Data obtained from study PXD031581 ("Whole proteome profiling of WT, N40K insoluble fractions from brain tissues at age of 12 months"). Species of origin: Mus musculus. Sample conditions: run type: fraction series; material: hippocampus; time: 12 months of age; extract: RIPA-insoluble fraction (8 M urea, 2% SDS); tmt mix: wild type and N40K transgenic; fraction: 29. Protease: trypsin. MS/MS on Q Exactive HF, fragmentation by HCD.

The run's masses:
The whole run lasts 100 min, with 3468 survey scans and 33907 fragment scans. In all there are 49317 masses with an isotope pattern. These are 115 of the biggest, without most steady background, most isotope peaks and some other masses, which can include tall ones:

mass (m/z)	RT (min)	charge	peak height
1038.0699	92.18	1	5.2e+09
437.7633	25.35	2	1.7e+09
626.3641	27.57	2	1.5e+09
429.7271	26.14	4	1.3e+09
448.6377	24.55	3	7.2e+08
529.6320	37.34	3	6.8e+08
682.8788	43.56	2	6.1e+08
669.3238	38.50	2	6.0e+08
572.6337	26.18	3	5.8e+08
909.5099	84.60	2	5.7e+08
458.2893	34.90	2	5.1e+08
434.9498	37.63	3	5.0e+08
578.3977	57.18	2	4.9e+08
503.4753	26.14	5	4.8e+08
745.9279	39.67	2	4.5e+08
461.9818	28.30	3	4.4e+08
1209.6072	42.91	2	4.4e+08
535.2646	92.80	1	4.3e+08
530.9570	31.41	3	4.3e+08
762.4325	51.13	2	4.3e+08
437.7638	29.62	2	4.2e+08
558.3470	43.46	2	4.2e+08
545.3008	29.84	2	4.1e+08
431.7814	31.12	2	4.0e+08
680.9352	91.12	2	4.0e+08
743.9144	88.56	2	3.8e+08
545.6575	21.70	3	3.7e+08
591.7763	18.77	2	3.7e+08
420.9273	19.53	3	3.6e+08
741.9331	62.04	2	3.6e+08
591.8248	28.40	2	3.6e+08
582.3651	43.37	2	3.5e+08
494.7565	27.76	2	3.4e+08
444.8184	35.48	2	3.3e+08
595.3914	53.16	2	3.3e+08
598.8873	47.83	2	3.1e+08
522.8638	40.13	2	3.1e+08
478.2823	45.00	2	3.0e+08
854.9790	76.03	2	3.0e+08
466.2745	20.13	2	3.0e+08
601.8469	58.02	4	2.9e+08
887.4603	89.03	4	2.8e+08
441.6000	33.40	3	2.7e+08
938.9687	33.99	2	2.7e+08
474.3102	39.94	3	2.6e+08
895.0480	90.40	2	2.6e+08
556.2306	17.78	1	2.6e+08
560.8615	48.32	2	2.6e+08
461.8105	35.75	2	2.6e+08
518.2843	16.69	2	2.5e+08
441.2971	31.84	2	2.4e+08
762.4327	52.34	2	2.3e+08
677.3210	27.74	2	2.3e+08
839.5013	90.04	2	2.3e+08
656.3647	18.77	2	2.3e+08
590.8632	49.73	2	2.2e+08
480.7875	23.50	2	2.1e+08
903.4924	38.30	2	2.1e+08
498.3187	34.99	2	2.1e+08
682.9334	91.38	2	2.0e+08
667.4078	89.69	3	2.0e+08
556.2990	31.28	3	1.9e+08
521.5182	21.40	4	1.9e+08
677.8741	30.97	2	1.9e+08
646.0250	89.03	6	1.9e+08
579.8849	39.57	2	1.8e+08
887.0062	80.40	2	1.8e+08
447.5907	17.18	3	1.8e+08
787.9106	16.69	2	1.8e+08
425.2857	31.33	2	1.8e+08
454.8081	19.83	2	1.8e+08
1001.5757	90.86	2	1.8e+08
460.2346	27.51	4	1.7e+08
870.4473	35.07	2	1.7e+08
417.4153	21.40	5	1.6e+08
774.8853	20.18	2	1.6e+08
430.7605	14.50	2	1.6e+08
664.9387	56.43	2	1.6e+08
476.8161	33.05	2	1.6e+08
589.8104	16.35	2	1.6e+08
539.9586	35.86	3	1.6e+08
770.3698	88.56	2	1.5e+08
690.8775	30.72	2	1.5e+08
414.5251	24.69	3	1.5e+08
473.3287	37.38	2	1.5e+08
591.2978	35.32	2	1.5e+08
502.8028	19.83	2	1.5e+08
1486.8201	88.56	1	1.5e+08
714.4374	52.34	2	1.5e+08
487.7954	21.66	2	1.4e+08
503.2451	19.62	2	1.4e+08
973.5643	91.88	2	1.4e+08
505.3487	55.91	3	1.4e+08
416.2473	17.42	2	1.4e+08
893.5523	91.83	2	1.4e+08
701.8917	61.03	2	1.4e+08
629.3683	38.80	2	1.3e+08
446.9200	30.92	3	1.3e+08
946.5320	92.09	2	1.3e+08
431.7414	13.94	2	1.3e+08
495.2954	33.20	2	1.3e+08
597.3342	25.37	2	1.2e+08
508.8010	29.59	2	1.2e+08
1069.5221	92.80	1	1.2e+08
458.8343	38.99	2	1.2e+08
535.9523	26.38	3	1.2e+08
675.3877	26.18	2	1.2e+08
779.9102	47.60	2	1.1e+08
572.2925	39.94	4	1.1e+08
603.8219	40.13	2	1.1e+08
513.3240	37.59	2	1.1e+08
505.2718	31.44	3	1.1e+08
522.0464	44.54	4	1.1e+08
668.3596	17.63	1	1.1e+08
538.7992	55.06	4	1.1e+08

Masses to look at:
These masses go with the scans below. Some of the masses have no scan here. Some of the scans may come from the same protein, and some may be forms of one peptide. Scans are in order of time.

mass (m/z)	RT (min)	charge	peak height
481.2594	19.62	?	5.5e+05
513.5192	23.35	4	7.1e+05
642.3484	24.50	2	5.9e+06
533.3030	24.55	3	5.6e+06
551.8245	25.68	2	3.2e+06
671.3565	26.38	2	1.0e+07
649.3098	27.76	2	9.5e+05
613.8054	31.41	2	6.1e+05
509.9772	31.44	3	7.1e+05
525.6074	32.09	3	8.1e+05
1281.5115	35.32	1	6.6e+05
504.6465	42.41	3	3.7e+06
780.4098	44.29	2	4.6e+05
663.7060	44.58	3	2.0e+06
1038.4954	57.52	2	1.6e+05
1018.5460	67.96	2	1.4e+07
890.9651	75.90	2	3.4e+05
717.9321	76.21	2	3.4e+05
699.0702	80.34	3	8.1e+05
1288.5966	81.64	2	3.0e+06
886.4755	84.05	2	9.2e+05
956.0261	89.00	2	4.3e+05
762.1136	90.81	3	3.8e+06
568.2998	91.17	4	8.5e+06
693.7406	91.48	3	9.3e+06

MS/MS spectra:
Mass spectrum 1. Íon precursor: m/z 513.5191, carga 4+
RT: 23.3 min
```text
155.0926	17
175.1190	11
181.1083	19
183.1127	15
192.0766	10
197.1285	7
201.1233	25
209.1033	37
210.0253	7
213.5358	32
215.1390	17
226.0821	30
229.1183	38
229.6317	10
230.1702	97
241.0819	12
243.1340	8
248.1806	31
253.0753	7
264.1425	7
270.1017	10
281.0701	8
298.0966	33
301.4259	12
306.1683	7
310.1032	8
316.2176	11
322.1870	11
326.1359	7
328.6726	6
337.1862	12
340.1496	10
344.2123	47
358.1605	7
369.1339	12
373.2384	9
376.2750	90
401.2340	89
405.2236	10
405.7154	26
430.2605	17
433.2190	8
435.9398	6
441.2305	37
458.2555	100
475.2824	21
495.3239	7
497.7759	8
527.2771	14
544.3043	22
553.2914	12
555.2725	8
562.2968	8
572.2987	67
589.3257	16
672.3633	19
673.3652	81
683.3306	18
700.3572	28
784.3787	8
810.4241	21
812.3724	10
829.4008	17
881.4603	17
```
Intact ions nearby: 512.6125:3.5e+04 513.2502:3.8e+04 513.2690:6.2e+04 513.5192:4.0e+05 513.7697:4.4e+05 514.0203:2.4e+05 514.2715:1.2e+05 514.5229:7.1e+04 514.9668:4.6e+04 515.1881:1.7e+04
Fragment annotation: 376.2750 is y1 +K[TMT6plex], 673.3652 is y3 +C[Carbamidomethyl]H, 337.1862 is y3(2+), 810.4241 is y4 +H, 405.7154 is y4(2+), 881.4603 is y5 +A, 441.2305 is y5(2+), 497.7759 is y6(2+) +I, 562.2968 is y7(2+) +E, 344.2123 is b1 +[TMT6plex]-N, 401.2340 is b2 +G, 458.2555 is b3 +G, 572.2987 is b4 +N, 700.3572 is b5 +Q, 829.4008 is b6 +E, 495.3239 is y2-18, 328.6726 is y3-17(2+), 553.2914 is y7-18(2+), 555.2725 is b4-17, 683.3306 is b5-17, 812.3724 is b6-17, 316.2176 is a1, 373.2384 is a2, 430.2605 is a3, 544.3043 is a4, 672.3633 is a5, 181.1083 is internal-AH-28, 201.1233 is internal-EV-28, 209.1033 is internal-AH, 215.1390 is internal-EI-28, 229.1183 is internal-EV, 243.1340 is internal-EI, 270.1017 is internal-HC[Carbamidomethyl]-28, 298.0966 is internal-HC[Carbamidomethyl], 322.1870 is internal-IAH, 340.1496 is internal-EVE-18, 358.1605 is internal-EVE, 369.1339 is internal-AHC[Carbamidomethyl], 230.1702 is whole tag
Assignment: [TMT6plex]-NGGNQEVEIAHC[Carbamidomethyl]HK[TMT6plex] (confident, 99%)

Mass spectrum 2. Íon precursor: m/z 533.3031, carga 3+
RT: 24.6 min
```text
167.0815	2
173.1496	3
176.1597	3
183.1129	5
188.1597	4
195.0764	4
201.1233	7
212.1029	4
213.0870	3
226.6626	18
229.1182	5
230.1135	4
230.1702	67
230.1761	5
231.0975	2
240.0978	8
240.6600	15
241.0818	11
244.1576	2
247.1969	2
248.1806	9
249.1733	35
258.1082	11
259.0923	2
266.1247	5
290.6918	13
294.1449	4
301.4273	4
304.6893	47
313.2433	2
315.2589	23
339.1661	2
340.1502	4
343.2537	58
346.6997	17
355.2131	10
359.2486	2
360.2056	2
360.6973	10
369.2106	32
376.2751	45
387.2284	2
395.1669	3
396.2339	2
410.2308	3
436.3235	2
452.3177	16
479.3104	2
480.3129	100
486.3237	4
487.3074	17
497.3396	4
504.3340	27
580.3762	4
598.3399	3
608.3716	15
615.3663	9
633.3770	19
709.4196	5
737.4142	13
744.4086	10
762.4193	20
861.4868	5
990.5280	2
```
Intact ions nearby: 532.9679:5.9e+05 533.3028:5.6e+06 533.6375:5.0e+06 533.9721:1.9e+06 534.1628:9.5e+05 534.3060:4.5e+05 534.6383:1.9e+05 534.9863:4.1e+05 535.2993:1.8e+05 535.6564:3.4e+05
Fragment annotation: 376.2751 is y1 +K[TMT6plex], 504.3340 is y2 +Q, 633.3770 is y3 +E, 762.4193 is y4 +E, 861.4868 is y5 +V, 990.5280 is y6 +E, 343.2537 is b1 +[TMT6plex]-I, 480.3129 is b2 +H, 240.6600 is b2(2+), 608.3716 is b3 +Q, 304.6893 is b3(2+), 737.4142 is b4 +E, 369.2106 is b4(2+), 359.2486 is y1-17, 486.3237 is y2-18, 487.3074 is y2-17, 244.1576 is y2-17(2+), 615.3663 is y3-18, 744.4086 is y4-18, 360.2056 is b4-18(2+), 360.6973 is b4-17(2+), 410.2308 is b5-17(2+), 315.2589 is a1, 452.3177 is a2, 580.3762 is a3, 709.4196 is a4, 201.1233 is internal-EV-28, 229.1182 is internal-EV, 230.1135 is internal-QE-28, 231.0975 is internal-EE-28, 240.0978 is internal-QE-18, 241.0818 is internal-EE-18, 258.1082 is internal-QE, 259.0923 is internal-EE, 266.1247 is internal-HQ, 395.1669 is internal-HQE, 230.1702 is whole tag
Assignment: [TMT6plex]-IHQEVEEQK[TMT6plex] (confident, 99%)

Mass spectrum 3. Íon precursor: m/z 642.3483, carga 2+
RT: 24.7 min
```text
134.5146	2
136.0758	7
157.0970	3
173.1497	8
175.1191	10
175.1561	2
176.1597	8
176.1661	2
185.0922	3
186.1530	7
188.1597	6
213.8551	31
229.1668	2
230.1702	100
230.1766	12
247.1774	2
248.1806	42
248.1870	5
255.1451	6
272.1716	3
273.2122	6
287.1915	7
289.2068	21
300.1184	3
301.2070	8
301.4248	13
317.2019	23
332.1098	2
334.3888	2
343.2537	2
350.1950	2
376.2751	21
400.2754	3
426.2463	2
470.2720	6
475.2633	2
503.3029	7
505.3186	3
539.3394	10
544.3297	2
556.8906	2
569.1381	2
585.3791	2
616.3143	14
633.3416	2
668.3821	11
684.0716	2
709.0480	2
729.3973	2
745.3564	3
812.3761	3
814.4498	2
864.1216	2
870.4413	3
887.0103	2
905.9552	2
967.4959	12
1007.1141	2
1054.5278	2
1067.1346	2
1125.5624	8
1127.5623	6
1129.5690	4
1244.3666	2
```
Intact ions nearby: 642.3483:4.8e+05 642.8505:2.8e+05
Fragment annotation: 376.2751 is y1 +K[TMT6plex], 539.3394 is y2 +Y, 668.3821 is y3 +E, 870.4413 is y5 +SD, 967.4959 is y6 +P, 317.2019 is b1 +[TMT6plex]-S, 616.3143 is b4 +PSD, 745.3564 is b5 +E, 289.2068 is a1, 633.3416 is precursor-18(2+), 300.1184 is internal-PSD, 332.1098 is internal-SDE, 136.0758 is Y immonium, 230.1702 is whole tag
Assignment: [TMT6plex]-SPSDEYK[TMT6plex] (probable, 95%)

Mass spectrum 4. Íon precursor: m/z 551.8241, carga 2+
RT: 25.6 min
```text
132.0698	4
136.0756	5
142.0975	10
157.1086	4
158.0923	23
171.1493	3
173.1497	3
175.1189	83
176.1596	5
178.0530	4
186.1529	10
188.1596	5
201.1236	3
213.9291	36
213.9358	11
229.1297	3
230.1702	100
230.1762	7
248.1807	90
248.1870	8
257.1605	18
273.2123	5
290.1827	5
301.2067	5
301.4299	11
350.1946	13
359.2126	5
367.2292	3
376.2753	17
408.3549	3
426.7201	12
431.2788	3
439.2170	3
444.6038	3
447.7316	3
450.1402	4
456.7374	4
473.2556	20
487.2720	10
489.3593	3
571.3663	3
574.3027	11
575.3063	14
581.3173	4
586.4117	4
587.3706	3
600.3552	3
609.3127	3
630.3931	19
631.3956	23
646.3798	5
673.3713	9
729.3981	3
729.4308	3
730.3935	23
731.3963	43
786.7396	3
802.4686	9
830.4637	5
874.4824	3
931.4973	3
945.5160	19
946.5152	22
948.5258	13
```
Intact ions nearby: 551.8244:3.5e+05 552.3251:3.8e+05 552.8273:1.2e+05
Fragment annotation: 175.1189 is y1 +R, 630.3931 is y6, 301.2067 is b1 +[TMT6plex]-A, 473.2556 is b3 +GD, 574.3027 is b4 +T, 673.3713 is b5 +V, 730.3935 is b6 +G, 157.1086 is y1-18, 158.0923 is y1-17, 257.1605 is y2-17, 273.2123 is a1, 230.1702 is whole tag
Assignment: [TMT6plex]-AGDTVGVVR (confident, 98%)

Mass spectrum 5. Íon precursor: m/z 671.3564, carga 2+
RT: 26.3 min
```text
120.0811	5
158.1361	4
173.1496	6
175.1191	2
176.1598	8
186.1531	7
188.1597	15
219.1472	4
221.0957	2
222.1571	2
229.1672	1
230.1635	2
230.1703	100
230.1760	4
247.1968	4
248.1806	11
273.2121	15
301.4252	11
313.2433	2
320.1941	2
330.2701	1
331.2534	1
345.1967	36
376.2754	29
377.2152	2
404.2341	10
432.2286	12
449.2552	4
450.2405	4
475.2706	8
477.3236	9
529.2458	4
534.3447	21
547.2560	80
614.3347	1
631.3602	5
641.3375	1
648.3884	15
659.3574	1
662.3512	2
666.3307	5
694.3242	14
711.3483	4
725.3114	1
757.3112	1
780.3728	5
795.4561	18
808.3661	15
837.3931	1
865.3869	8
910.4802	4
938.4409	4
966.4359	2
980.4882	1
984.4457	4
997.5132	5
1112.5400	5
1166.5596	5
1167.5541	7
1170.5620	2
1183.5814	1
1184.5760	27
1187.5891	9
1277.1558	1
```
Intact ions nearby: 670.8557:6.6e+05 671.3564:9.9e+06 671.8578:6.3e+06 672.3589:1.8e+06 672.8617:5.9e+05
Fragment annotation: 376.2754 is y1 +K[TMT6plex], 477.3236 is y2 +T, 534.3447 is y3 +G, 648.3884 is y4 +N, 795.4561 is y5 +F, 910.4802 is y6 +D, 997.5132 is y7 +S, 345.1967 is b1 +[TMT6plex]-D, 432.2286 is b2 +S, 547.2560 is b3 +D, 694.3242 is b4 +F, 808.3661 is b5 +N, 865.3869 is b6 +G, 966.4359 is b7 +T, 631.3602 is y4-17, 980.4882 is y7-17, 529.2458 is b3-18, 404.2341 is a2, 666.3307 is a4, 780.3728 is a5, 837.3931 is a6, 938.4409 is a7, 662.3512 is precursor-18(2+), 120.0811 is F immonium, 230.1703 is whole tag
Assignment: [TMT6plex]-DSDFNGTK[TMT6plex] (confident, 99%)

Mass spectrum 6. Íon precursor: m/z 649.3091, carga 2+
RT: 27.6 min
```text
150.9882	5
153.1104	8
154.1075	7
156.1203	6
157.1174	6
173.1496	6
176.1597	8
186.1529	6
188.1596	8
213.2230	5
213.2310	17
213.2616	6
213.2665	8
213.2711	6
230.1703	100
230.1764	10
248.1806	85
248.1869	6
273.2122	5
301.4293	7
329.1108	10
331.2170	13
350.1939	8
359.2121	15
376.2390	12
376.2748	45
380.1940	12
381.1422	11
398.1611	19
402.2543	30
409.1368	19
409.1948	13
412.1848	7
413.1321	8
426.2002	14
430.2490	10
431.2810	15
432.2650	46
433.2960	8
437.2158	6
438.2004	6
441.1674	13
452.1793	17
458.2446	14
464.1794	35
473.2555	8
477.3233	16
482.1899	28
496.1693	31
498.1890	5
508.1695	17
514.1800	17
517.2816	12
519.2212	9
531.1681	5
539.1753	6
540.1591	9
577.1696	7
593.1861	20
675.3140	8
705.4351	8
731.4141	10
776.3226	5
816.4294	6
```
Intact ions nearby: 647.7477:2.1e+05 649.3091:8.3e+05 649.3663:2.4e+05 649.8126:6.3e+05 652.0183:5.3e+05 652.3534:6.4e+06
Fragment annotation: none
Assignment: unknown

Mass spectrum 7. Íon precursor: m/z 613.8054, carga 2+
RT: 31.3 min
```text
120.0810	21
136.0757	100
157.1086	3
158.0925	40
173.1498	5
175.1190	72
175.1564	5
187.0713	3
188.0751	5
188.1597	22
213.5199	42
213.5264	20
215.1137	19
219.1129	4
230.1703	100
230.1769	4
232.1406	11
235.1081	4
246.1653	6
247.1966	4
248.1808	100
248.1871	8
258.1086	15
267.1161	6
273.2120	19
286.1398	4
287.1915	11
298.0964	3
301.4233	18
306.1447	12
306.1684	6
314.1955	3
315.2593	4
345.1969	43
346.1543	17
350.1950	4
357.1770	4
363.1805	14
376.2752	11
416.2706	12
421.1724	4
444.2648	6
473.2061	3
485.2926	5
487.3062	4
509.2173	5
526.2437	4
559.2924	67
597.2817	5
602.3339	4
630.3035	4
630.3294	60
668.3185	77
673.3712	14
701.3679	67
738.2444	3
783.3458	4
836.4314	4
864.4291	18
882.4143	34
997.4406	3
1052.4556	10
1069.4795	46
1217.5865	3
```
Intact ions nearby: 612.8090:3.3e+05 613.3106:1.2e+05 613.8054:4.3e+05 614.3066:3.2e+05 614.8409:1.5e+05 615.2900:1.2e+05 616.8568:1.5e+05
Fragment annotation: 175.1190 is y1 +R, 232.1406 is y2 +G, 363.1805 is y3 +M, 526.2437 is y4 +Y, 597.2817 is y5 +A, 668.3185 is y6 +A, 783.3458 is y7 +D, 882.4143 is y8 +V, 345.1969 is b1 +[TMT6plex]-D, 444.2648 is b2 +V, 559.2924 is b3 +D, 630.3294 is b4 +A, 701.3679 is b5 +A, 864.4291 is b6 +Y, 157.1086 is y1-18, 158.0925 is y1-17, 215.1137 is y2-17, 346.1543 is y3-17, 509.2173 is y4-17, 416.2706 is a2, 602.3339 is a4, 673.3712 is a5, 836.4314 is a6, 187.0713 is internal-DA, 235.1081 is internal-AY, 258.1086 is internal-DAA, 286.1398 is internal-VDA, 306.1447 is internal-AAY, 357.1770 is internal-VDAA, 421.1724 is internal-DAAY, 136.0757 is Y immonium, 230.1703 is whole tag
Assignment: [TMT6plex]-DVDAAYMGR (confident, 99%)

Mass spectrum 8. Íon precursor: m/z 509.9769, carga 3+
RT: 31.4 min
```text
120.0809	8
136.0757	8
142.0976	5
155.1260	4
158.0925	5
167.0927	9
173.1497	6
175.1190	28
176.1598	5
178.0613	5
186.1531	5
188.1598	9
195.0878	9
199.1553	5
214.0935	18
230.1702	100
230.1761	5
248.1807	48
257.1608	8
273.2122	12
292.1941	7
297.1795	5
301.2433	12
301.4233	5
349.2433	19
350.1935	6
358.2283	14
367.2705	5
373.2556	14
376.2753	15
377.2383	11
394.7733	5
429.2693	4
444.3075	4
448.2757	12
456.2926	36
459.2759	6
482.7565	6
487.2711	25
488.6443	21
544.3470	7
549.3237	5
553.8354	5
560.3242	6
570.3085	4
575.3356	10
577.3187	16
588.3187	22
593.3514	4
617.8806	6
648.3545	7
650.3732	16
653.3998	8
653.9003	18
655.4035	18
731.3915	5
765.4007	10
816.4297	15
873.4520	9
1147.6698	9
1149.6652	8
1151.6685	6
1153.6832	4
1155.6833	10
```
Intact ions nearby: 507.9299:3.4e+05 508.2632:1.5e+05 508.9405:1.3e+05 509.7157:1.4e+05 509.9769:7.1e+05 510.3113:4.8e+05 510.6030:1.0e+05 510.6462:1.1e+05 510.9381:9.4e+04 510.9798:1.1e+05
Fragment annotation: 376.2753 is y1 +K[TMT6plex], 367.2705 is y2(2+) +K[TMT6plex], 377.2383 is b1 +[TMT6plex]-F, 448.2757 is b2 +A, 577.3187 is b3 +E, 648.3545 is b4 +A, 731.3915 is b5-64, 349.2433 is a1, 549.3237 is a3, 488.6443 is precursor-64(3+), 120.0809 is F immonium, 230.1702 is whole tag
Assignment: [TMT6plex]-FAEAM[Oxidation]K[TMT6plex]K[TMT6plex] (probable, 90%)

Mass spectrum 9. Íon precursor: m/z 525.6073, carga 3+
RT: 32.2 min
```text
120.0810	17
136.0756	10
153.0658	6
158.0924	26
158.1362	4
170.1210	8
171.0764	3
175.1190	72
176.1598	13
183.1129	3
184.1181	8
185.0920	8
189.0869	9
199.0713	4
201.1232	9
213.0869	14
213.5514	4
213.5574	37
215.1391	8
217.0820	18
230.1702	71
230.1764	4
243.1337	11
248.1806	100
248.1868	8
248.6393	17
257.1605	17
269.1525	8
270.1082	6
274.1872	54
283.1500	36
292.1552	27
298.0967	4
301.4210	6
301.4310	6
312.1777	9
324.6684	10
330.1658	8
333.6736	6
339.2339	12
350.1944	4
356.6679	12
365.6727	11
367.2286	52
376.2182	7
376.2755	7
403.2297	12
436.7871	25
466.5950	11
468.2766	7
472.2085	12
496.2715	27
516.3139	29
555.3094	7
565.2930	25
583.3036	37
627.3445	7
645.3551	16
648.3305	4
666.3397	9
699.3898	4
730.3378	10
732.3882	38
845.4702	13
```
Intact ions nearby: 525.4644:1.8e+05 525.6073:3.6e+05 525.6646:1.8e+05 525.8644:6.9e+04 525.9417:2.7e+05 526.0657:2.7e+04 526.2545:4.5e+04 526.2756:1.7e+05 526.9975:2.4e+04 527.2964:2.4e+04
Fragment annotation: 175.1190 is y1 +R, 274.1872 is y2 +V, 403.2297 is y3 +E, 516.3139 is y4 +L, 645.3551 is y5 +E, 732.3882 is y6 +S, 845.4702 is y7 +I, 367.2286 is b1 +[TMT6plex]-H, 184.1181 is b1(2+), 496.2715 is b2 +E, 248.6393 is b2(2+), 583.3036 is b3 +S, 292.1552 is b3(2+), 730.3378 is b4 +M[Oxidation], 365.6727 is b4(2+), 158.0924 is y1-17, 257.1605 is y2-17, 627.3445 is y5-18, 565.2930 is b3-18, 283.1500 is b3-18(2+), 666.3397 is b4-64, 356.6679 is b4-18(2+), 339.2339 is a1, 468.2766 is a2, 555.3094 is a3, 183.1129 is internal-IS-18, 189.0869 is internal-ES-28, 199.0713 is internal-ES-18, 201.1232 is internal-IS, 215.1391 is internal-EL-28, 217.0820 is internal-ES, 243.1337 is internal-EL, 330.1658 is internal-ISE, 230.1702 is whole tag
Assignment: [TMT6plex]-HESM[Oxidation]ISELEVR (confident, 99%)

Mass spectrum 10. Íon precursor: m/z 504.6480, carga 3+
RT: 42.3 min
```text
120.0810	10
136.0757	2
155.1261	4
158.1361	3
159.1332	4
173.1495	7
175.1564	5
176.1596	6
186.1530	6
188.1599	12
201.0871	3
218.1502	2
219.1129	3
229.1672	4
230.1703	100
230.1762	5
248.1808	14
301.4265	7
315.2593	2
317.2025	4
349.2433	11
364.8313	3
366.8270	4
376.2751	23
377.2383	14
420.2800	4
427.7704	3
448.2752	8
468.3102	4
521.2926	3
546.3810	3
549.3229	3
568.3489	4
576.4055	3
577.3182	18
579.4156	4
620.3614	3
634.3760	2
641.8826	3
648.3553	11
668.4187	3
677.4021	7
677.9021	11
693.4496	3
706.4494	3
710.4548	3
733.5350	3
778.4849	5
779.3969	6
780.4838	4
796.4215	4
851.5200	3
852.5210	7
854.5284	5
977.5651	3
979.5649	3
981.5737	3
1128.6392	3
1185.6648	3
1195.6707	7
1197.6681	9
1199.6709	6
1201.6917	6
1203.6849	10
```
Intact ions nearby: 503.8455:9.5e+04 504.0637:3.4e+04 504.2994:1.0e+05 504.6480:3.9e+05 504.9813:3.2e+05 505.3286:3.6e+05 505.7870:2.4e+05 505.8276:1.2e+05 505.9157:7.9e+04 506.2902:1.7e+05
Compared with scan 8, this peptide measures about 15.99 Da lighter. The peaks in common include that scan's b1, b2, b3, b4 and y1.
Fragment annotation: 376.2751 is y1 +K[TMT6plex], 733.5350 is y2 +K[TMT6plex], 468.3102 is y4(2+) +AM, 568.3489 is y6(2+) +AE, 377.2383 is b1 +[TMT6plex]-F, 448.2752 is b2 +A, 577.3182 is b3 +E, 648.3553 is b4 +A, 779.3969 is b5 +M, 349.2433 is a1, 420.2800 is a2, 549.3229 is a3, 620.3614 is a4, 120.0810 is F immonium, 230.1703 is whole tag
Assignment: [TMT6plex]-FAEAMK[TMT6plex]K[TMT6plex] (confident, 99%)

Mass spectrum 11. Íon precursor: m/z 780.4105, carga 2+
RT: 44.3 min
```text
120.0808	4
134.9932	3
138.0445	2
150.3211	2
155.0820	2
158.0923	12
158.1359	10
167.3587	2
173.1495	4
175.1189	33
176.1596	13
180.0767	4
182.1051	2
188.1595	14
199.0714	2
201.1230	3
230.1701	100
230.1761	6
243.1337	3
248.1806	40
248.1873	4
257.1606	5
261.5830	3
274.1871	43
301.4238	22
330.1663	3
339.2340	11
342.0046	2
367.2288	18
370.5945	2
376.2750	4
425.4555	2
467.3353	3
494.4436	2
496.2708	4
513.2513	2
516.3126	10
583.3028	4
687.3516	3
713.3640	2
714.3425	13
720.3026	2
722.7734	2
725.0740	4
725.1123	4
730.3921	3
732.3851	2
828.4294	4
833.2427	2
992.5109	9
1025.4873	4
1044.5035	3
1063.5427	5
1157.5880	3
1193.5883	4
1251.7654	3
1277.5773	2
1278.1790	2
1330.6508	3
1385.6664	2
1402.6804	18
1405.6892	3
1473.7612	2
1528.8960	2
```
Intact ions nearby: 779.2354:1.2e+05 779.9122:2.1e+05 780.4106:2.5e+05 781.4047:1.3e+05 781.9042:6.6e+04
Fragment annotation: 175.1189 is y1 +R, 274.1871 is y2 +V, 516.3126 is y4 +LE, 732.3851 is y6 +SE, 1063.5427 is y9 +SMI, 367.2288 is b1 +[TMT6plex]-H, 496.2708 is b2 +E, 583.3028 is b3 +S, 714.3425 is b4 +M, 158.0923 is y1-17, 257.1606 is y2-17, 1025.4873 is b7-18, 513.2513 is b7-18(2+), 339.2340 is a1, 330.1663 is internal-ISE, 230.1701 is whole tag
Assignment: [TMT6plex]-HESMISELEVR at M+1 (confident, 99%)

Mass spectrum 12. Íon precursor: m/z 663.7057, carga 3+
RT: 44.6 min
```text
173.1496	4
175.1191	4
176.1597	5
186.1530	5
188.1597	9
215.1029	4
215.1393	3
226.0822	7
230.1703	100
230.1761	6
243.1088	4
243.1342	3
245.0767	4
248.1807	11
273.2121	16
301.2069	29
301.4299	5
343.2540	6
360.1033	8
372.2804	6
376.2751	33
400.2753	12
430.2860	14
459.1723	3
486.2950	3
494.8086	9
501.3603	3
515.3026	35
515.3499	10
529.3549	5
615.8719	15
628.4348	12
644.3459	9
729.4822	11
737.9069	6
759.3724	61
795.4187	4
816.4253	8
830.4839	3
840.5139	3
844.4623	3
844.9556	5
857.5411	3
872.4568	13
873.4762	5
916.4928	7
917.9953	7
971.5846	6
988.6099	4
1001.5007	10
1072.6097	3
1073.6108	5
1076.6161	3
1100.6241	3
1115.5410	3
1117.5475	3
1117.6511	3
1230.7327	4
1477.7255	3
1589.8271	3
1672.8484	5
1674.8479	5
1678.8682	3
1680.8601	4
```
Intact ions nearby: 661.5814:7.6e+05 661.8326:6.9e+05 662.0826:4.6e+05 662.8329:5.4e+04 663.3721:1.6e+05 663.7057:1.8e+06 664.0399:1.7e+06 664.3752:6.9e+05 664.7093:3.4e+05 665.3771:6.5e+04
Fragment annotation: 376.2751 is y1 +K[TMT6plex], 988.6099 is y6, 494.8086 is y6(2+), 1117.6511 is y7 +E, 1230.7327 is y8 +L, 615.8719 is y8(2+), 737.9069 is y10(2+) +ED, 1589.8271 is y11 +D, 795.4187 is y11(2+), 844.9556 is y12(2+) +V, 301.2069 is b1 +[TMT6plex]-A, 400.2753 is b2 +V, 515.3026 is b3 +D, 644.3459 is b4 +E, 759.3724 is b5 +D, 872.4568 is b6 +L, 1001.5007 is b7 +E, 1115.5410 is b8 +N, 515.3499 is y2-17, 628.4348 is y3-17, 729.4822 is y4-17, 857.5411 is y5-17, 971.5846 is y6-17, 486.2950 is y6-17(2+), 1100.6241 is y7-17, 273.2121 is a1, 372.2804 is a2, 844.4623 is a6, 215.1029 is internal-VD, 215.1393 is internal-TL, 243.1088 is internal-NQ, 243.1342 is internal-LE, 245.0767 is internal-DE, 360.1033 is internal-DED, 459.1723 is internal-VDED, 230.1703 is whole tag
Assignment: [TMT6plex]-AVDEDLENQTLRK[TMT6plex] (confident, 99%)

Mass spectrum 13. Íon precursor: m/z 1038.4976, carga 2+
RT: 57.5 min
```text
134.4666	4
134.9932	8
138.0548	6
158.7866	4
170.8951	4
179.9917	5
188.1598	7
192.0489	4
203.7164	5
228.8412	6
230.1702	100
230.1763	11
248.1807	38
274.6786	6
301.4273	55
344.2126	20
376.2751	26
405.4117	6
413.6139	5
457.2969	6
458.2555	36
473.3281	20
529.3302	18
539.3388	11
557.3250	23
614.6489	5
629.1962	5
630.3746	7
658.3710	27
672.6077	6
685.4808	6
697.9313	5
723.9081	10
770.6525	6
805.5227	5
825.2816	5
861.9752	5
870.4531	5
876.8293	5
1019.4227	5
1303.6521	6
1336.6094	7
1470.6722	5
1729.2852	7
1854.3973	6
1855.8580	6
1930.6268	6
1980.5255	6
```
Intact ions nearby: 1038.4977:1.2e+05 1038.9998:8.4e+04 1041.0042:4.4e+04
Fragment annotation: 376.2751 is y1 +K[TMT6plex], 539.3388 is y2 +Y, 344.2126 is b1 +[TMT6plex]-N, 458.2555 is b2 +N, 557.3250 is b3 +V, 658.3710 is b4 +T, 870.4531 is b6 +PD, 529.3302 is a3, 630.3746 is a4, 230.1702 is whole tag
Assignment: [TMT6plex]-NNVTPDM[Oxidation]MEEMYK[TMT6plex] (unlikely, 35%); else [TMT6plex]-NNVTPDMM[Oxidation]EEMYK[TMT6plex] (unlikely, 30%); else [TMT6plex]-NNVTPDMMEEM[Oxidation]YK[TMT6plex] (unlikely, 30%)
Too few site-determining ions to place the modification firmly.

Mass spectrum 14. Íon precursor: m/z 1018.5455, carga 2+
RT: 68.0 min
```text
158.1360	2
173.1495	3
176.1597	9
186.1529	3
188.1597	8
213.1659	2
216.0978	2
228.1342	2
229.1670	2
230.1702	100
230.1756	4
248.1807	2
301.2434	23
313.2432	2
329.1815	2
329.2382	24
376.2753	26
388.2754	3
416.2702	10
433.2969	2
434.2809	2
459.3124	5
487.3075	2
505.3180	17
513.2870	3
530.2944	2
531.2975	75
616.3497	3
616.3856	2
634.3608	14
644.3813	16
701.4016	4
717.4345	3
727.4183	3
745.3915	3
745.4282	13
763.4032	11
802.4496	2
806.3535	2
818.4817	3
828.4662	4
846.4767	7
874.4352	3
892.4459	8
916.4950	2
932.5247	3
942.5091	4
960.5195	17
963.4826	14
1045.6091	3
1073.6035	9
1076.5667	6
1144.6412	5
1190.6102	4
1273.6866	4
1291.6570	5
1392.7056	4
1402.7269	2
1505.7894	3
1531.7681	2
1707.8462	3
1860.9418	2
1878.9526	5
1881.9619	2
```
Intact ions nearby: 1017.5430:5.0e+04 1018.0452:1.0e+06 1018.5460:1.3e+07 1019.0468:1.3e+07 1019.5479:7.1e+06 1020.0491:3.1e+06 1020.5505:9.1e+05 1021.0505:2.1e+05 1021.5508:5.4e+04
Fragment annotation: 376.2753 is y1 +K[TMT6plex], 505.3180 is y2 +E, 634.3608 is y3 +E, 763.4032 is y4 +E, 892.4459 is y5 +E, 963.4826 is y6 +A, 1076.5667 is y7 +L, 1190.6102 is y8 +N, 1291.6570 is y9 +T, 1392.7056 is y10 +T, 1505.7894 is y11 +L, 1707.8462 is y13 +SD, 329.2382 is b1 +[TMT6plex]-V, 416.2702 is b2 +S, 531.2975 is b3 +D, 644.3813 is b4 +L, 745.4282 is b5 +T, 846.4767 is b6 +T, 960.5195 is b7 +N, 1073.6035 is b8 +L, 1144.6412 is b9 +A, 1273.6866 is b10 +E, 1402.7269 is b11 +E, 1531.7681 is b12 +E, 487.3075 is y2-18, 616.3497 is y3-18, 745.3915 is y4-18, 874.4352 is y5-18, 513.2870 is b3-18, 727.4183 is b5-18, 828.4662 is b6-18, 942.5091 is b7-18, 301.2434 is a1, 388.2754 is a2, 616.3856 is a4, 717.4345 is a5, 818.4817 is a6, 932.5247 is a7, 1045.6091 is a8, 216.0978 is internal-TN, 228.1342 is internal-NL, 329.1815 is internal-TNL, 230.1702 is whole tag
Assignment: [TMT6plex]-VSDLTTNLAEEEEK[TMT6plex] (confident, 99%)

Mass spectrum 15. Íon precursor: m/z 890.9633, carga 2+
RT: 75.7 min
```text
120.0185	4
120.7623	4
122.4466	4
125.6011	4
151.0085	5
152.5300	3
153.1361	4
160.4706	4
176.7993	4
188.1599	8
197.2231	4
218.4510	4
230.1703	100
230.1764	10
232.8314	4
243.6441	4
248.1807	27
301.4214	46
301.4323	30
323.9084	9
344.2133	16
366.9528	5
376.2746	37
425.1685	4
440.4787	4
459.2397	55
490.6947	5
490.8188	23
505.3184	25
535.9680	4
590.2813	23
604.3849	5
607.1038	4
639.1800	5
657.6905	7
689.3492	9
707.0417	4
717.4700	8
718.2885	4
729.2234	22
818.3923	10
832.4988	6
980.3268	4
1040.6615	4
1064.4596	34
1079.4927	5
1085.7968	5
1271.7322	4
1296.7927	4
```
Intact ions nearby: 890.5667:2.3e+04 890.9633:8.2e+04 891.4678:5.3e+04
Fragment annotation: 376.2746 is y1 +K[TMT6plex], 505.3184 is y2 +E, 604.3849 is y3 +V, 717.4700 is y4 +I, 832.4988 is y5 +D, 344.2133 is b1 +[TMT6plex]-N, 459.2397 is b2 +D, 590.2813 is b3 +M, 689.3492 is b4 +V, 818.3923 is b5 +E, 1064.4596 is b7 +MD, 230.1703 is whole tag
Assignment: [TMT6plex]-NDMVEMDIVEK[TMT6plex] (confident, 99%)

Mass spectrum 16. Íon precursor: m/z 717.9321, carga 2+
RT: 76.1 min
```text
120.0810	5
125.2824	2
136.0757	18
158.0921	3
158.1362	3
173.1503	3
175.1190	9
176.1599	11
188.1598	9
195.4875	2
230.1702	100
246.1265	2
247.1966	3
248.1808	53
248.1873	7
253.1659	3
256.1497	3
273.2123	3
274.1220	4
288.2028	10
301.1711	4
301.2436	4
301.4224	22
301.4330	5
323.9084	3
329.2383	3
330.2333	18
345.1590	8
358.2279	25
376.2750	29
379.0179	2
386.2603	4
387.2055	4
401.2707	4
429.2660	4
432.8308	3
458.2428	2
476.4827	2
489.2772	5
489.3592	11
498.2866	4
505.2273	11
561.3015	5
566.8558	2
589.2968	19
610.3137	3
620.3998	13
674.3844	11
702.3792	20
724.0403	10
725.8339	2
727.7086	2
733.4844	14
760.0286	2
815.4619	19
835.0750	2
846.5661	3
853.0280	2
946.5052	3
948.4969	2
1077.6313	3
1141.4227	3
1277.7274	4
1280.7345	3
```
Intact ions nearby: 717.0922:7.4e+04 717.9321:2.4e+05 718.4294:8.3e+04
Fragment annotation: 376.2750 is y1 +K[TMT6plex], 489.3592 is y2 +I, 620.3998 is y3 +M, 733.4844 is y4 +L, 846.5661 is y5 +I, 1077.6313 is y7 +AC[Carbamidomethyl], 358.2279 is b1 +[TMT6plex]-Q, 429.2660 is b2 +A, 589.2968 is b3 +C[Carbamidomethyl], 702.3792 is b4 +I, 815.4619 is b5 +L, 946.5052 is b6 +M, 330.2333 is a1, 401.2707 is a2, 561.3015 is a3, 674.3844 is a4, 345.1590 is internal-AC[Carbamidomethyl]I, 387.2055 is internal-C[Carbamidomethyl]IL, 458.2428 is internal-AC[Carbamidomethyl]IL, 230.1702 is whole tag
Assignment: [TMT6plex]-QAC[Carbamidomethyl]ILMIK[TMT6plex] (confident, 99%)

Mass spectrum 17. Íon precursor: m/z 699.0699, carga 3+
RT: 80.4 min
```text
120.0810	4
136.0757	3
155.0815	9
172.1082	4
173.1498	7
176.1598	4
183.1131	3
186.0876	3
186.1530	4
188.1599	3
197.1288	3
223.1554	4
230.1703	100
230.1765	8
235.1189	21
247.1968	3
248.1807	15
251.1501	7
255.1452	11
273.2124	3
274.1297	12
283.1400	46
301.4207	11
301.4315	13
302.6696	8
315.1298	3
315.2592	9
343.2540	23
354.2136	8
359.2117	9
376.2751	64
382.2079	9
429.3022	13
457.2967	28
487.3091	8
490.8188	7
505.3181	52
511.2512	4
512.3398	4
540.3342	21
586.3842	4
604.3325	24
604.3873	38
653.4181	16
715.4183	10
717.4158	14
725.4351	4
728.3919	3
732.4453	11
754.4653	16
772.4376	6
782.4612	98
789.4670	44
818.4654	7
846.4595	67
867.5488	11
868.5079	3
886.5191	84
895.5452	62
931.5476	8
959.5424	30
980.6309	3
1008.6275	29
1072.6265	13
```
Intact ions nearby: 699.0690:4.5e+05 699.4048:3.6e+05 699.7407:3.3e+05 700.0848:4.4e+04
Fragment annotation: 376.2751 is y1 +K[TMT6plex], 505.3181 is y2 +E, 604.3873 is y3 +V, 732.4453 is y4 +Q, 789.4670 is y5 +G, 886.5191 is y6 +P, 343.2540 is b1 +[TMT6plex]-L, 457.2967 is b2 +N, 604.3325 is b3 +M[Oxidation], 717.4158 is b4 +L, 846.4595 is b5 +E, 959.5424 is b6 +I, 1072.6265 is b7 +I, 487.3091 is y2-18, 715.4183 is y4-17, 772.4376 is y5-17, 868.5079 is y6-18, 540.3342 is b3-64, 653.4181 is b4-64, 782.4612 is b5-64, 895.5452 is b6-64, 1008.6275 is b7-64, 315.2592 is a1, 429.3022 is a2, 818.4654 is a5, 931.5476 is a6, 155.0815 is internal-PG, 186.0876 is internal-GQ, 223.1554 is internal-IH-28, 235.1189 is internal-HP, 251.1501 is internal-IH, 283.1400 is internal-PGQ, 382.2079 is internal-PGQV, 511.2512 is internal-PGQVE, 230.1703 is whole tag
Assignment: [TMT6plex]-LNM[Oxidation]LEIIHPGQVEK[TMT6plex] (confident, 99%)

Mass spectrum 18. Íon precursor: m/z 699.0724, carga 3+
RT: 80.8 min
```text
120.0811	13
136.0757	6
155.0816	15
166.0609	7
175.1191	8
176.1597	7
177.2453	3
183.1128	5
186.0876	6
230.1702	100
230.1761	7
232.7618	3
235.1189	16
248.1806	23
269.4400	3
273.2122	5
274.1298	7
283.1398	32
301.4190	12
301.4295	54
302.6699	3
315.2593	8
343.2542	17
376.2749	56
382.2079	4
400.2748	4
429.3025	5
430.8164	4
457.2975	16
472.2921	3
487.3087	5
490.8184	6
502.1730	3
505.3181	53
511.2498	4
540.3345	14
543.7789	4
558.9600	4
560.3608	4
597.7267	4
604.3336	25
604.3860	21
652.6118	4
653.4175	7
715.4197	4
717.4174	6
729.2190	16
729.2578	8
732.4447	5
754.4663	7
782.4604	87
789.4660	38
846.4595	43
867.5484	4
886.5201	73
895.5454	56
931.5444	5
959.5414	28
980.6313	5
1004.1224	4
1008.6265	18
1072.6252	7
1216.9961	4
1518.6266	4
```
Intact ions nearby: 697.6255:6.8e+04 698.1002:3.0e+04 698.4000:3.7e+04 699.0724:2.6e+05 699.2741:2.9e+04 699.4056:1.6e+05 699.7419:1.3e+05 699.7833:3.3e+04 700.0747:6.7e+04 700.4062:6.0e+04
The same precursor as scan 17 and at about the same time. The peaks in common include scan 17's b6, b7, y1, y2, y3, y4, y5 and y6.
Fragment annotation: 376.2749 is y1 +K[TMT6plex], 505.3181 is y2 +E, 604.3860 is y3 +V, 732.4447 is y4 +Q, 789.4660 is y5 +G, 886.5201 is y6 +P, 343.2542 is b1 +[TMT6plex]-L, 457.2975 is b2 +N, 604.3336 is b3 +M[Oxidation], 717.4174 is b4 +L, 846.4595 is b5 +E, 959.5414 is b6 +I, 1072.6252 is b7 +I, 487.3087 is y2-18, 715.4197 is y4-17, 540.3345 is b3-64, 653.4175 is b4-64, 782.4604 is b5-64, 895.5454 is b6-64, 1008.6265 is b7-64, 315.2593 is a1, 429.3025 is a2, 931.5444 is a6, 283.1398 is internal-PGQ, 382.2079 is internal-PGQV, 511.2498 is internal-PGQVE, 230.1702 is whole tag
Assignment: [TMT6plex]-LNM[Oxidation]LEIIHPGQVEK[TMT6plex] (confident, 99%)

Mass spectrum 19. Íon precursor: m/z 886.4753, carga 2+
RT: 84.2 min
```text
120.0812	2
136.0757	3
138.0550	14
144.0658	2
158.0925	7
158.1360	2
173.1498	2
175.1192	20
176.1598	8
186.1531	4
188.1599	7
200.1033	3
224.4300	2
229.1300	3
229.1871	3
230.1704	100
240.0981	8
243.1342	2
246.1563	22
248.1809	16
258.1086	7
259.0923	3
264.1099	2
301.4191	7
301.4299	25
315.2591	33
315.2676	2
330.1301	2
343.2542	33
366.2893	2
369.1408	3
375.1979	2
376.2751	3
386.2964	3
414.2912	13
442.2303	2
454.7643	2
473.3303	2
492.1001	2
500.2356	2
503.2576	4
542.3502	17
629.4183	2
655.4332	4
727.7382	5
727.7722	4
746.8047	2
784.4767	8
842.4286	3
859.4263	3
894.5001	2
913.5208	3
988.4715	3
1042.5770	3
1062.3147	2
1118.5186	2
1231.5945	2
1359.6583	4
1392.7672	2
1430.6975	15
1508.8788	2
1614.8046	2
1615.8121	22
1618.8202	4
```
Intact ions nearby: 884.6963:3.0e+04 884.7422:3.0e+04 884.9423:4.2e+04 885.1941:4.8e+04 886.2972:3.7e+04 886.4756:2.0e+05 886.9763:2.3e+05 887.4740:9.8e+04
Fragment annotation: 175.1192 is y1 +R, 246.1563 is y2 +A, 375.1979 is y3 +E, 503.2576 is y4 +Q, 859.4263 is y7 +QVE, 988.4715 is y8 +E, 343.2542 is b1 +[TMT6plex]-I, 414.2912 is b2 +A, 542.3502 is b3 +Q, 655.4332 is b4 +L, 784.4767 is b5 +E, 913.5208 is b6 +E, 158.0925 is y1-17, 229.1300 is y2-17, 315.2591 is a1, 386.2964 is a2, 442.2303 is internal-AQLE, 500.2356 is internal-QLEE, 230.1704 is whole tag
Assignment: [TMT6plex]-IAQLEEQVEQEAR (confident, 99%)

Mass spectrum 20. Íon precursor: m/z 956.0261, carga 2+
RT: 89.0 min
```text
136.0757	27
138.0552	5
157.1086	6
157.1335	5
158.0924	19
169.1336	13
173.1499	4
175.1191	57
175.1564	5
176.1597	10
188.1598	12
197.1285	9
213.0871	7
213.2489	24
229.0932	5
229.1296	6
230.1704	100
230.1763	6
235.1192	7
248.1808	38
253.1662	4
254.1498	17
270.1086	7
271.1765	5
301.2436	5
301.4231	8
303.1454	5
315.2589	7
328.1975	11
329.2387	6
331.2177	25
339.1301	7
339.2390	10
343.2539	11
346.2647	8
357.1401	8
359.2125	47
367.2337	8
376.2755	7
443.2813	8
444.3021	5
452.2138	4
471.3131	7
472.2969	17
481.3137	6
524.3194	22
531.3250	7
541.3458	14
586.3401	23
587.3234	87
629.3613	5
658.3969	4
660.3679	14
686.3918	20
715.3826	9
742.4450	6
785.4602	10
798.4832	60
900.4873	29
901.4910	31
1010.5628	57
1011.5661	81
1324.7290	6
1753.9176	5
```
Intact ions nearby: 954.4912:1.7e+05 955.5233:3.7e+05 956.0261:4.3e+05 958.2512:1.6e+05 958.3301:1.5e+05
Fragment annotation: 175.1191 is y1 +R, 541.3458 is y5, 798.4832 is y8 +GSI, 1010.5628 is y10 +PD, 359.2125 is b1 +[TMT6plex]-E, 472.2969 is b2 +L, 587.3234 is b3 +D, 686.3918 is b4 +V, 785.4602 is b5 +V, 900.4873 is b6 +D, 157.1086 is y1-18, 158.0924 is y1-17, 271.1765 is y2-17, 328.1975 is y3-17, 524.3194 is y5-17, 331.2177 is a1, 444.3021 is a2, 658.3969 is a4, 169.1336 is internal-PV-28, 197.1285 is internal-PV, 213.0871 is internal-DP, 254.1498 is internal-PVG, 270.1086 is internal-PDG, 357.1401 is internal-PDGS, 367.2337 is internal-IPVG, 230.1704 is whole tag, 901.4910 is b6 iso1, 1011.5661 is y10 iso1
Assignment: [TMT6plex]-ELDVVDPDGSIPVGLR at M+1 (confident, 99%)

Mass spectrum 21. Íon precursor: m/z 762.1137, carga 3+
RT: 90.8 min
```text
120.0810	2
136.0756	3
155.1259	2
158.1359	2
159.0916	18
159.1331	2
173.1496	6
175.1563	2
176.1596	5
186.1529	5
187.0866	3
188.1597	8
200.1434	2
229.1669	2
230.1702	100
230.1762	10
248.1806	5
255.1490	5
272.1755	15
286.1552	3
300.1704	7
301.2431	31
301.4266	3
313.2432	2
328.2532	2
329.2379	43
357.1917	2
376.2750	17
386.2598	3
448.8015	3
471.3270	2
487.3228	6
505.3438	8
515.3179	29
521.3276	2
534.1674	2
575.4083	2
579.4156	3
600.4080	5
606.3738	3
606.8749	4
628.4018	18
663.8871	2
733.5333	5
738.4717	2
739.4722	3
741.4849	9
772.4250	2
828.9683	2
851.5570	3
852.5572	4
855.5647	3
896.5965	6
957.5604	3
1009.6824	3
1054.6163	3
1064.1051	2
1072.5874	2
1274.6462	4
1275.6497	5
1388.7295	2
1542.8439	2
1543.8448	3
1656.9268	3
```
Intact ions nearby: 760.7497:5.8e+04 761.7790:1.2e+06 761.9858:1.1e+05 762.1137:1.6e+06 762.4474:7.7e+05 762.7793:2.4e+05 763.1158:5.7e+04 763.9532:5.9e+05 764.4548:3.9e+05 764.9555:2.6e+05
Fragment annotation: 376.2750 is y1 +K[TMT6plex], 733.5333 is y2 +K[TMT6plex], 896.5965 is y3 +Y, 448.8015 is y3(2+), 1009.6824 is y4 +I, 505.3438 is y4(2+), 606.3738 is y6(2+) +SD, 663.8871 is y7(2+) +D, 1542.8439 is y9 +TD, 329.2379 is b1 +[TMT6plex]-V, 515.3179 is b2 +W, 628.4018 is b3 +I, 741.4849 is b4 +L, 957.5604 is b6 +TD, 1072.5874 is b7 +D, 1274.6462 is b9 +SD, 301.2431 is a1, 487.3228 is a2, 600.4080 is a3, 272.1755 is internal-WI-28, 300.1704 is internal-WI, 521.3276 is internal-YK[TMT6plex], 136.0756 is Y immonium, 159.0916 is W immonium, 230.1702 is whole tag, 606.8749 is y6(2+) iso1, 1275.6497 is b9 iso1, 1543.8448 is y9 iso1
Assignment: [TMT6plex]-VWILTDDSDIYK[TMT6plex]K[TMT6plex] at M+1 (confident, 99%)

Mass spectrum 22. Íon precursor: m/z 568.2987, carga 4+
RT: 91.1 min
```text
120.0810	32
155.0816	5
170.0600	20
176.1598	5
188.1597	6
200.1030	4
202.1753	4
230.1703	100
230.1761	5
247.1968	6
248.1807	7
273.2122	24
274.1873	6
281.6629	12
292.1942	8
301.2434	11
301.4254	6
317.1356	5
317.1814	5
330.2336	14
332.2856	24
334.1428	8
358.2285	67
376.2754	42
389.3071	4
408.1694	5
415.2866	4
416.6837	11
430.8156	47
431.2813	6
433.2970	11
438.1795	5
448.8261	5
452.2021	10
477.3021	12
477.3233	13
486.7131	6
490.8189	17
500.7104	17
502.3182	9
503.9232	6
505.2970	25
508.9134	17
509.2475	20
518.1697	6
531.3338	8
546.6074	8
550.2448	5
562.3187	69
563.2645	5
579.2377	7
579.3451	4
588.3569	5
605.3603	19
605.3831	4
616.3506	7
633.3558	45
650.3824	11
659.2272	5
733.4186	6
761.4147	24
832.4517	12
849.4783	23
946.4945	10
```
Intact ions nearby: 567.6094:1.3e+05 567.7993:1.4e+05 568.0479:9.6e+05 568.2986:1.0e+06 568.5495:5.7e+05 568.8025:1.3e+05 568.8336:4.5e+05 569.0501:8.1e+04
Fragment annotation: none
Assignment: no peptide assigned

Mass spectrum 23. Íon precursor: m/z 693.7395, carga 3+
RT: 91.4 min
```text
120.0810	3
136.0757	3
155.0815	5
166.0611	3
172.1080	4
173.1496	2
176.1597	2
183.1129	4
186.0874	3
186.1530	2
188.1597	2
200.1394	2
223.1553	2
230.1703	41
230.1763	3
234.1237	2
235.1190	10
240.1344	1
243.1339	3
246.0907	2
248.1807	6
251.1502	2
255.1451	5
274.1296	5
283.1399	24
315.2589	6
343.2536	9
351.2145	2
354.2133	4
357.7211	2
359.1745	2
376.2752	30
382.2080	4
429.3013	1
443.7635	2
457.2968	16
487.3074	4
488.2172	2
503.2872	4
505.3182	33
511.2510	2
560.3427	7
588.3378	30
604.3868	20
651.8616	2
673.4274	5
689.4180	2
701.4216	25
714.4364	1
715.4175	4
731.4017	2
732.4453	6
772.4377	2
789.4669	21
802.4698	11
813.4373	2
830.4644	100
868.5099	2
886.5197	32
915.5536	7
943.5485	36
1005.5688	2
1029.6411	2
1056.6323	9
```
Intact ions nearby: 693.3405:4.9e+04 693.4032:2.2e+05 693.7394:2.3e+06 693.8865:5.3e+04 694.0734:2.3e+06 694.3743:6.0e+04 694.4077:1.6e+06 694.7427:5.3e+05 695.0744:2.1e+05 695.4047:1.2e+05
Compared with scan 17, the neutral mass is about 15.99 Da lighter. The peaks in common include that scan's b1, b2, y1, y2, y3, y4, y5 and y6. Moved by the same mass: scan 17's b3 to 588.3378, b4 to 701.4216, b5 to 830.4644, b6 to 943.5485, b7 to 1056.6323.
Fragment annotation: 376.2752 is y1 +K[TMT6plex], 505.3182 is y2 +E, 604.3868 is y3 +V, 732.4453 is y4 +Q, 789.4669 is y5 +G, 886.5197 is y6 +P, 443.7635 is y6(2+), 343.2536 is b1 +[TMT6plex]-L, 457.2968 is b2 +N, 588.3378 is b3 +M, 701.4216 is b4 +L, 830.4644 is b5 +E, 943.5485 is b6 +I, 1056.6323 is b7 +I, 487.3074 is y2-18, 714.4364 is y4-18, 715.4175 is y4-17, 357.7211 is y4-18(2+), 772.4377 is y5-17, 868.5099 is y6-18, 1005.5688 is y7-18, 503.2872 is y7-18(2+), 813.4373 is b5-17, 315.2589 is a1, 429.3013 is a2, 560.3427 is a3, 673.4274 is a4, 802.4698 is a5, 915.5536 is a6, 155.0815 is internal-PG, 186.0874 is internal-GQ, 223.1553 is internal-IH-28, 235.1190 is internal-HP, 243.1339 is internal-LE, 246.0907 is internal-NM, 251.1502 is internal-IH, 283.1399 is internal-PGQ, 359.1745 is internal-NML, 382.2080 is internal-PGQV, 488.2172 is internal-NMLE, 511.2510 is internal-PGQVE, 230.1703 is whole tag
Assignment: [TMT6plex]-LNMLEIIHPGQVEK[TMT6plex] (confident, 99%)

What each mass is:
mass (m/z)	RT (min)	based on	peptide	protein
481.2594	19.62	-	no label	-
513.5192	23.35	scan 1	[TMT6plex]-NGGNQEVEIAHC[Carbamidomethyl]HK[TMT6plex]	Prkar2a
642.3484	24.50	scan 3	[TMT6plex]-SPSDEYK[TMT6plex]	Mrto4
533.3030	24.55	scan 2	[TMT6plex]-IHQEVEEQK[TMT6plex]	Iqcb1
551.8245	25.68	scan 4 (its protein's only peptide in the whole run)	[TMT6plex]-AGDTVGVVR	Neurl4 (rests on one peptide)
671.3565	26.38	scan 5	[TMT6plex]-DSDFNGTK[TMT6plex]	Myh11
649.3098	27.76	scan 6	no label	-
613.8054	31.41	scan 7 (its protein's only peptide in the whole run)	[TMT6plex]-DVDAAYMGR	Krt79 (or a close relative), a contaminant (rests on one peptide)
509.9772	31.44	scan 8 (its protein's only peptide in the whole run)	[TMT6plex]-FAEAM[Oxidation]K[TMT6plex]K[TMT6plex]	Aldh5a1 (rests on one peptide)
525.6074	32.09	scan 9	[TMT6plex]-HESM[Oxidation]ISELEVR	Myh11
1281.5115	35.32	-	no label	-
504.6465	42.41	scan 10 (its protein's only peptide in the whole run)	[TMT6plex]-FAEAMK[TMT6plex]K[TMT6plex]	Aldh5a1 (rests on one peptide)
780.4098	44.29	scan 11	[TMT6plex]-HESMISELEVR at M+1	Myh11
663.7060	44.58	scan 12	[TMT6plex]-AVDEDLENQTLRK[TMT6plex]	Kifap3
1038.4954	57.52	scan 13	[TMT6plex]-NNVTPDM[Oxidation]MEEMYK[TMT6plex] (site uncertain)	Rpl5
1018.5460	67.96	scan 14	[TMT6plex]-VSDLTTNLAEEEEK[TMT6plex]	Myh11
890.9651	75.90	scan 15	[TMT6plex]-NDMVEMDIVEK[TMT6plex]	Kifap3
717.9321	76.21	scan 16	[TMT6plex]-QAC[Carbamidomethyl]ILMIK[TMT6plex]	Myh11
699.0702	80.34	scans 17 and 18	[TMT6plex]-LNM[Oxidation]LEIIHPGQVEK[TMT6plex]	Iqcb1
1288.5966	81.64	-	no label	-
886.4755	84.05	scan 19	[TMT6plex]-IAQLEEQVEQEAR	Myh11
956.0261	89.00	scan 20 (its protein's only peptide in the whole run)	[TMT6plex]-ELDVVDPDGSIPVGLR at M+1	Lmod1 (rests on one peptide)
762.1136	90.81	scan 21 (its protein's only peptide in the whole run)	[TMT6plex]-VWILTDDSDIYK[TMT6plex]K[TMT6plex] at M+1	Wdr75 (rests on one peptide)
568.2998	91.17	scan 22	no label	-
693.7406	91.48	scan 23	[TMT6plex]-LNMLEIIHPGQVEK[TMT6plex]	Iqcb1

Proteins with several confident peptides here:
- Scans 2, 17, 18 and 23: 2 peptides of IQ calmodulin-binding motif-containing protein 1 (Iqcb1, Q8BP00). These scans cover residues 285-293 and 368-381 of its 598 residues.
- Scans 5, 9, 11, 14, 16 and 19: 5 peptides of Myosin-11 (Myh11, O08638). These scans cover residues 745-752, 1008-1021, 1032-1042, 1823-1835 and 1962-1969 of its 1972 residues.
- Scans 12 and 15: 2 peptides of Kinesin-associated protein 3 (Kifap3, P70188). These scans cover residues 247-259 and 338-348 of its 793 residues.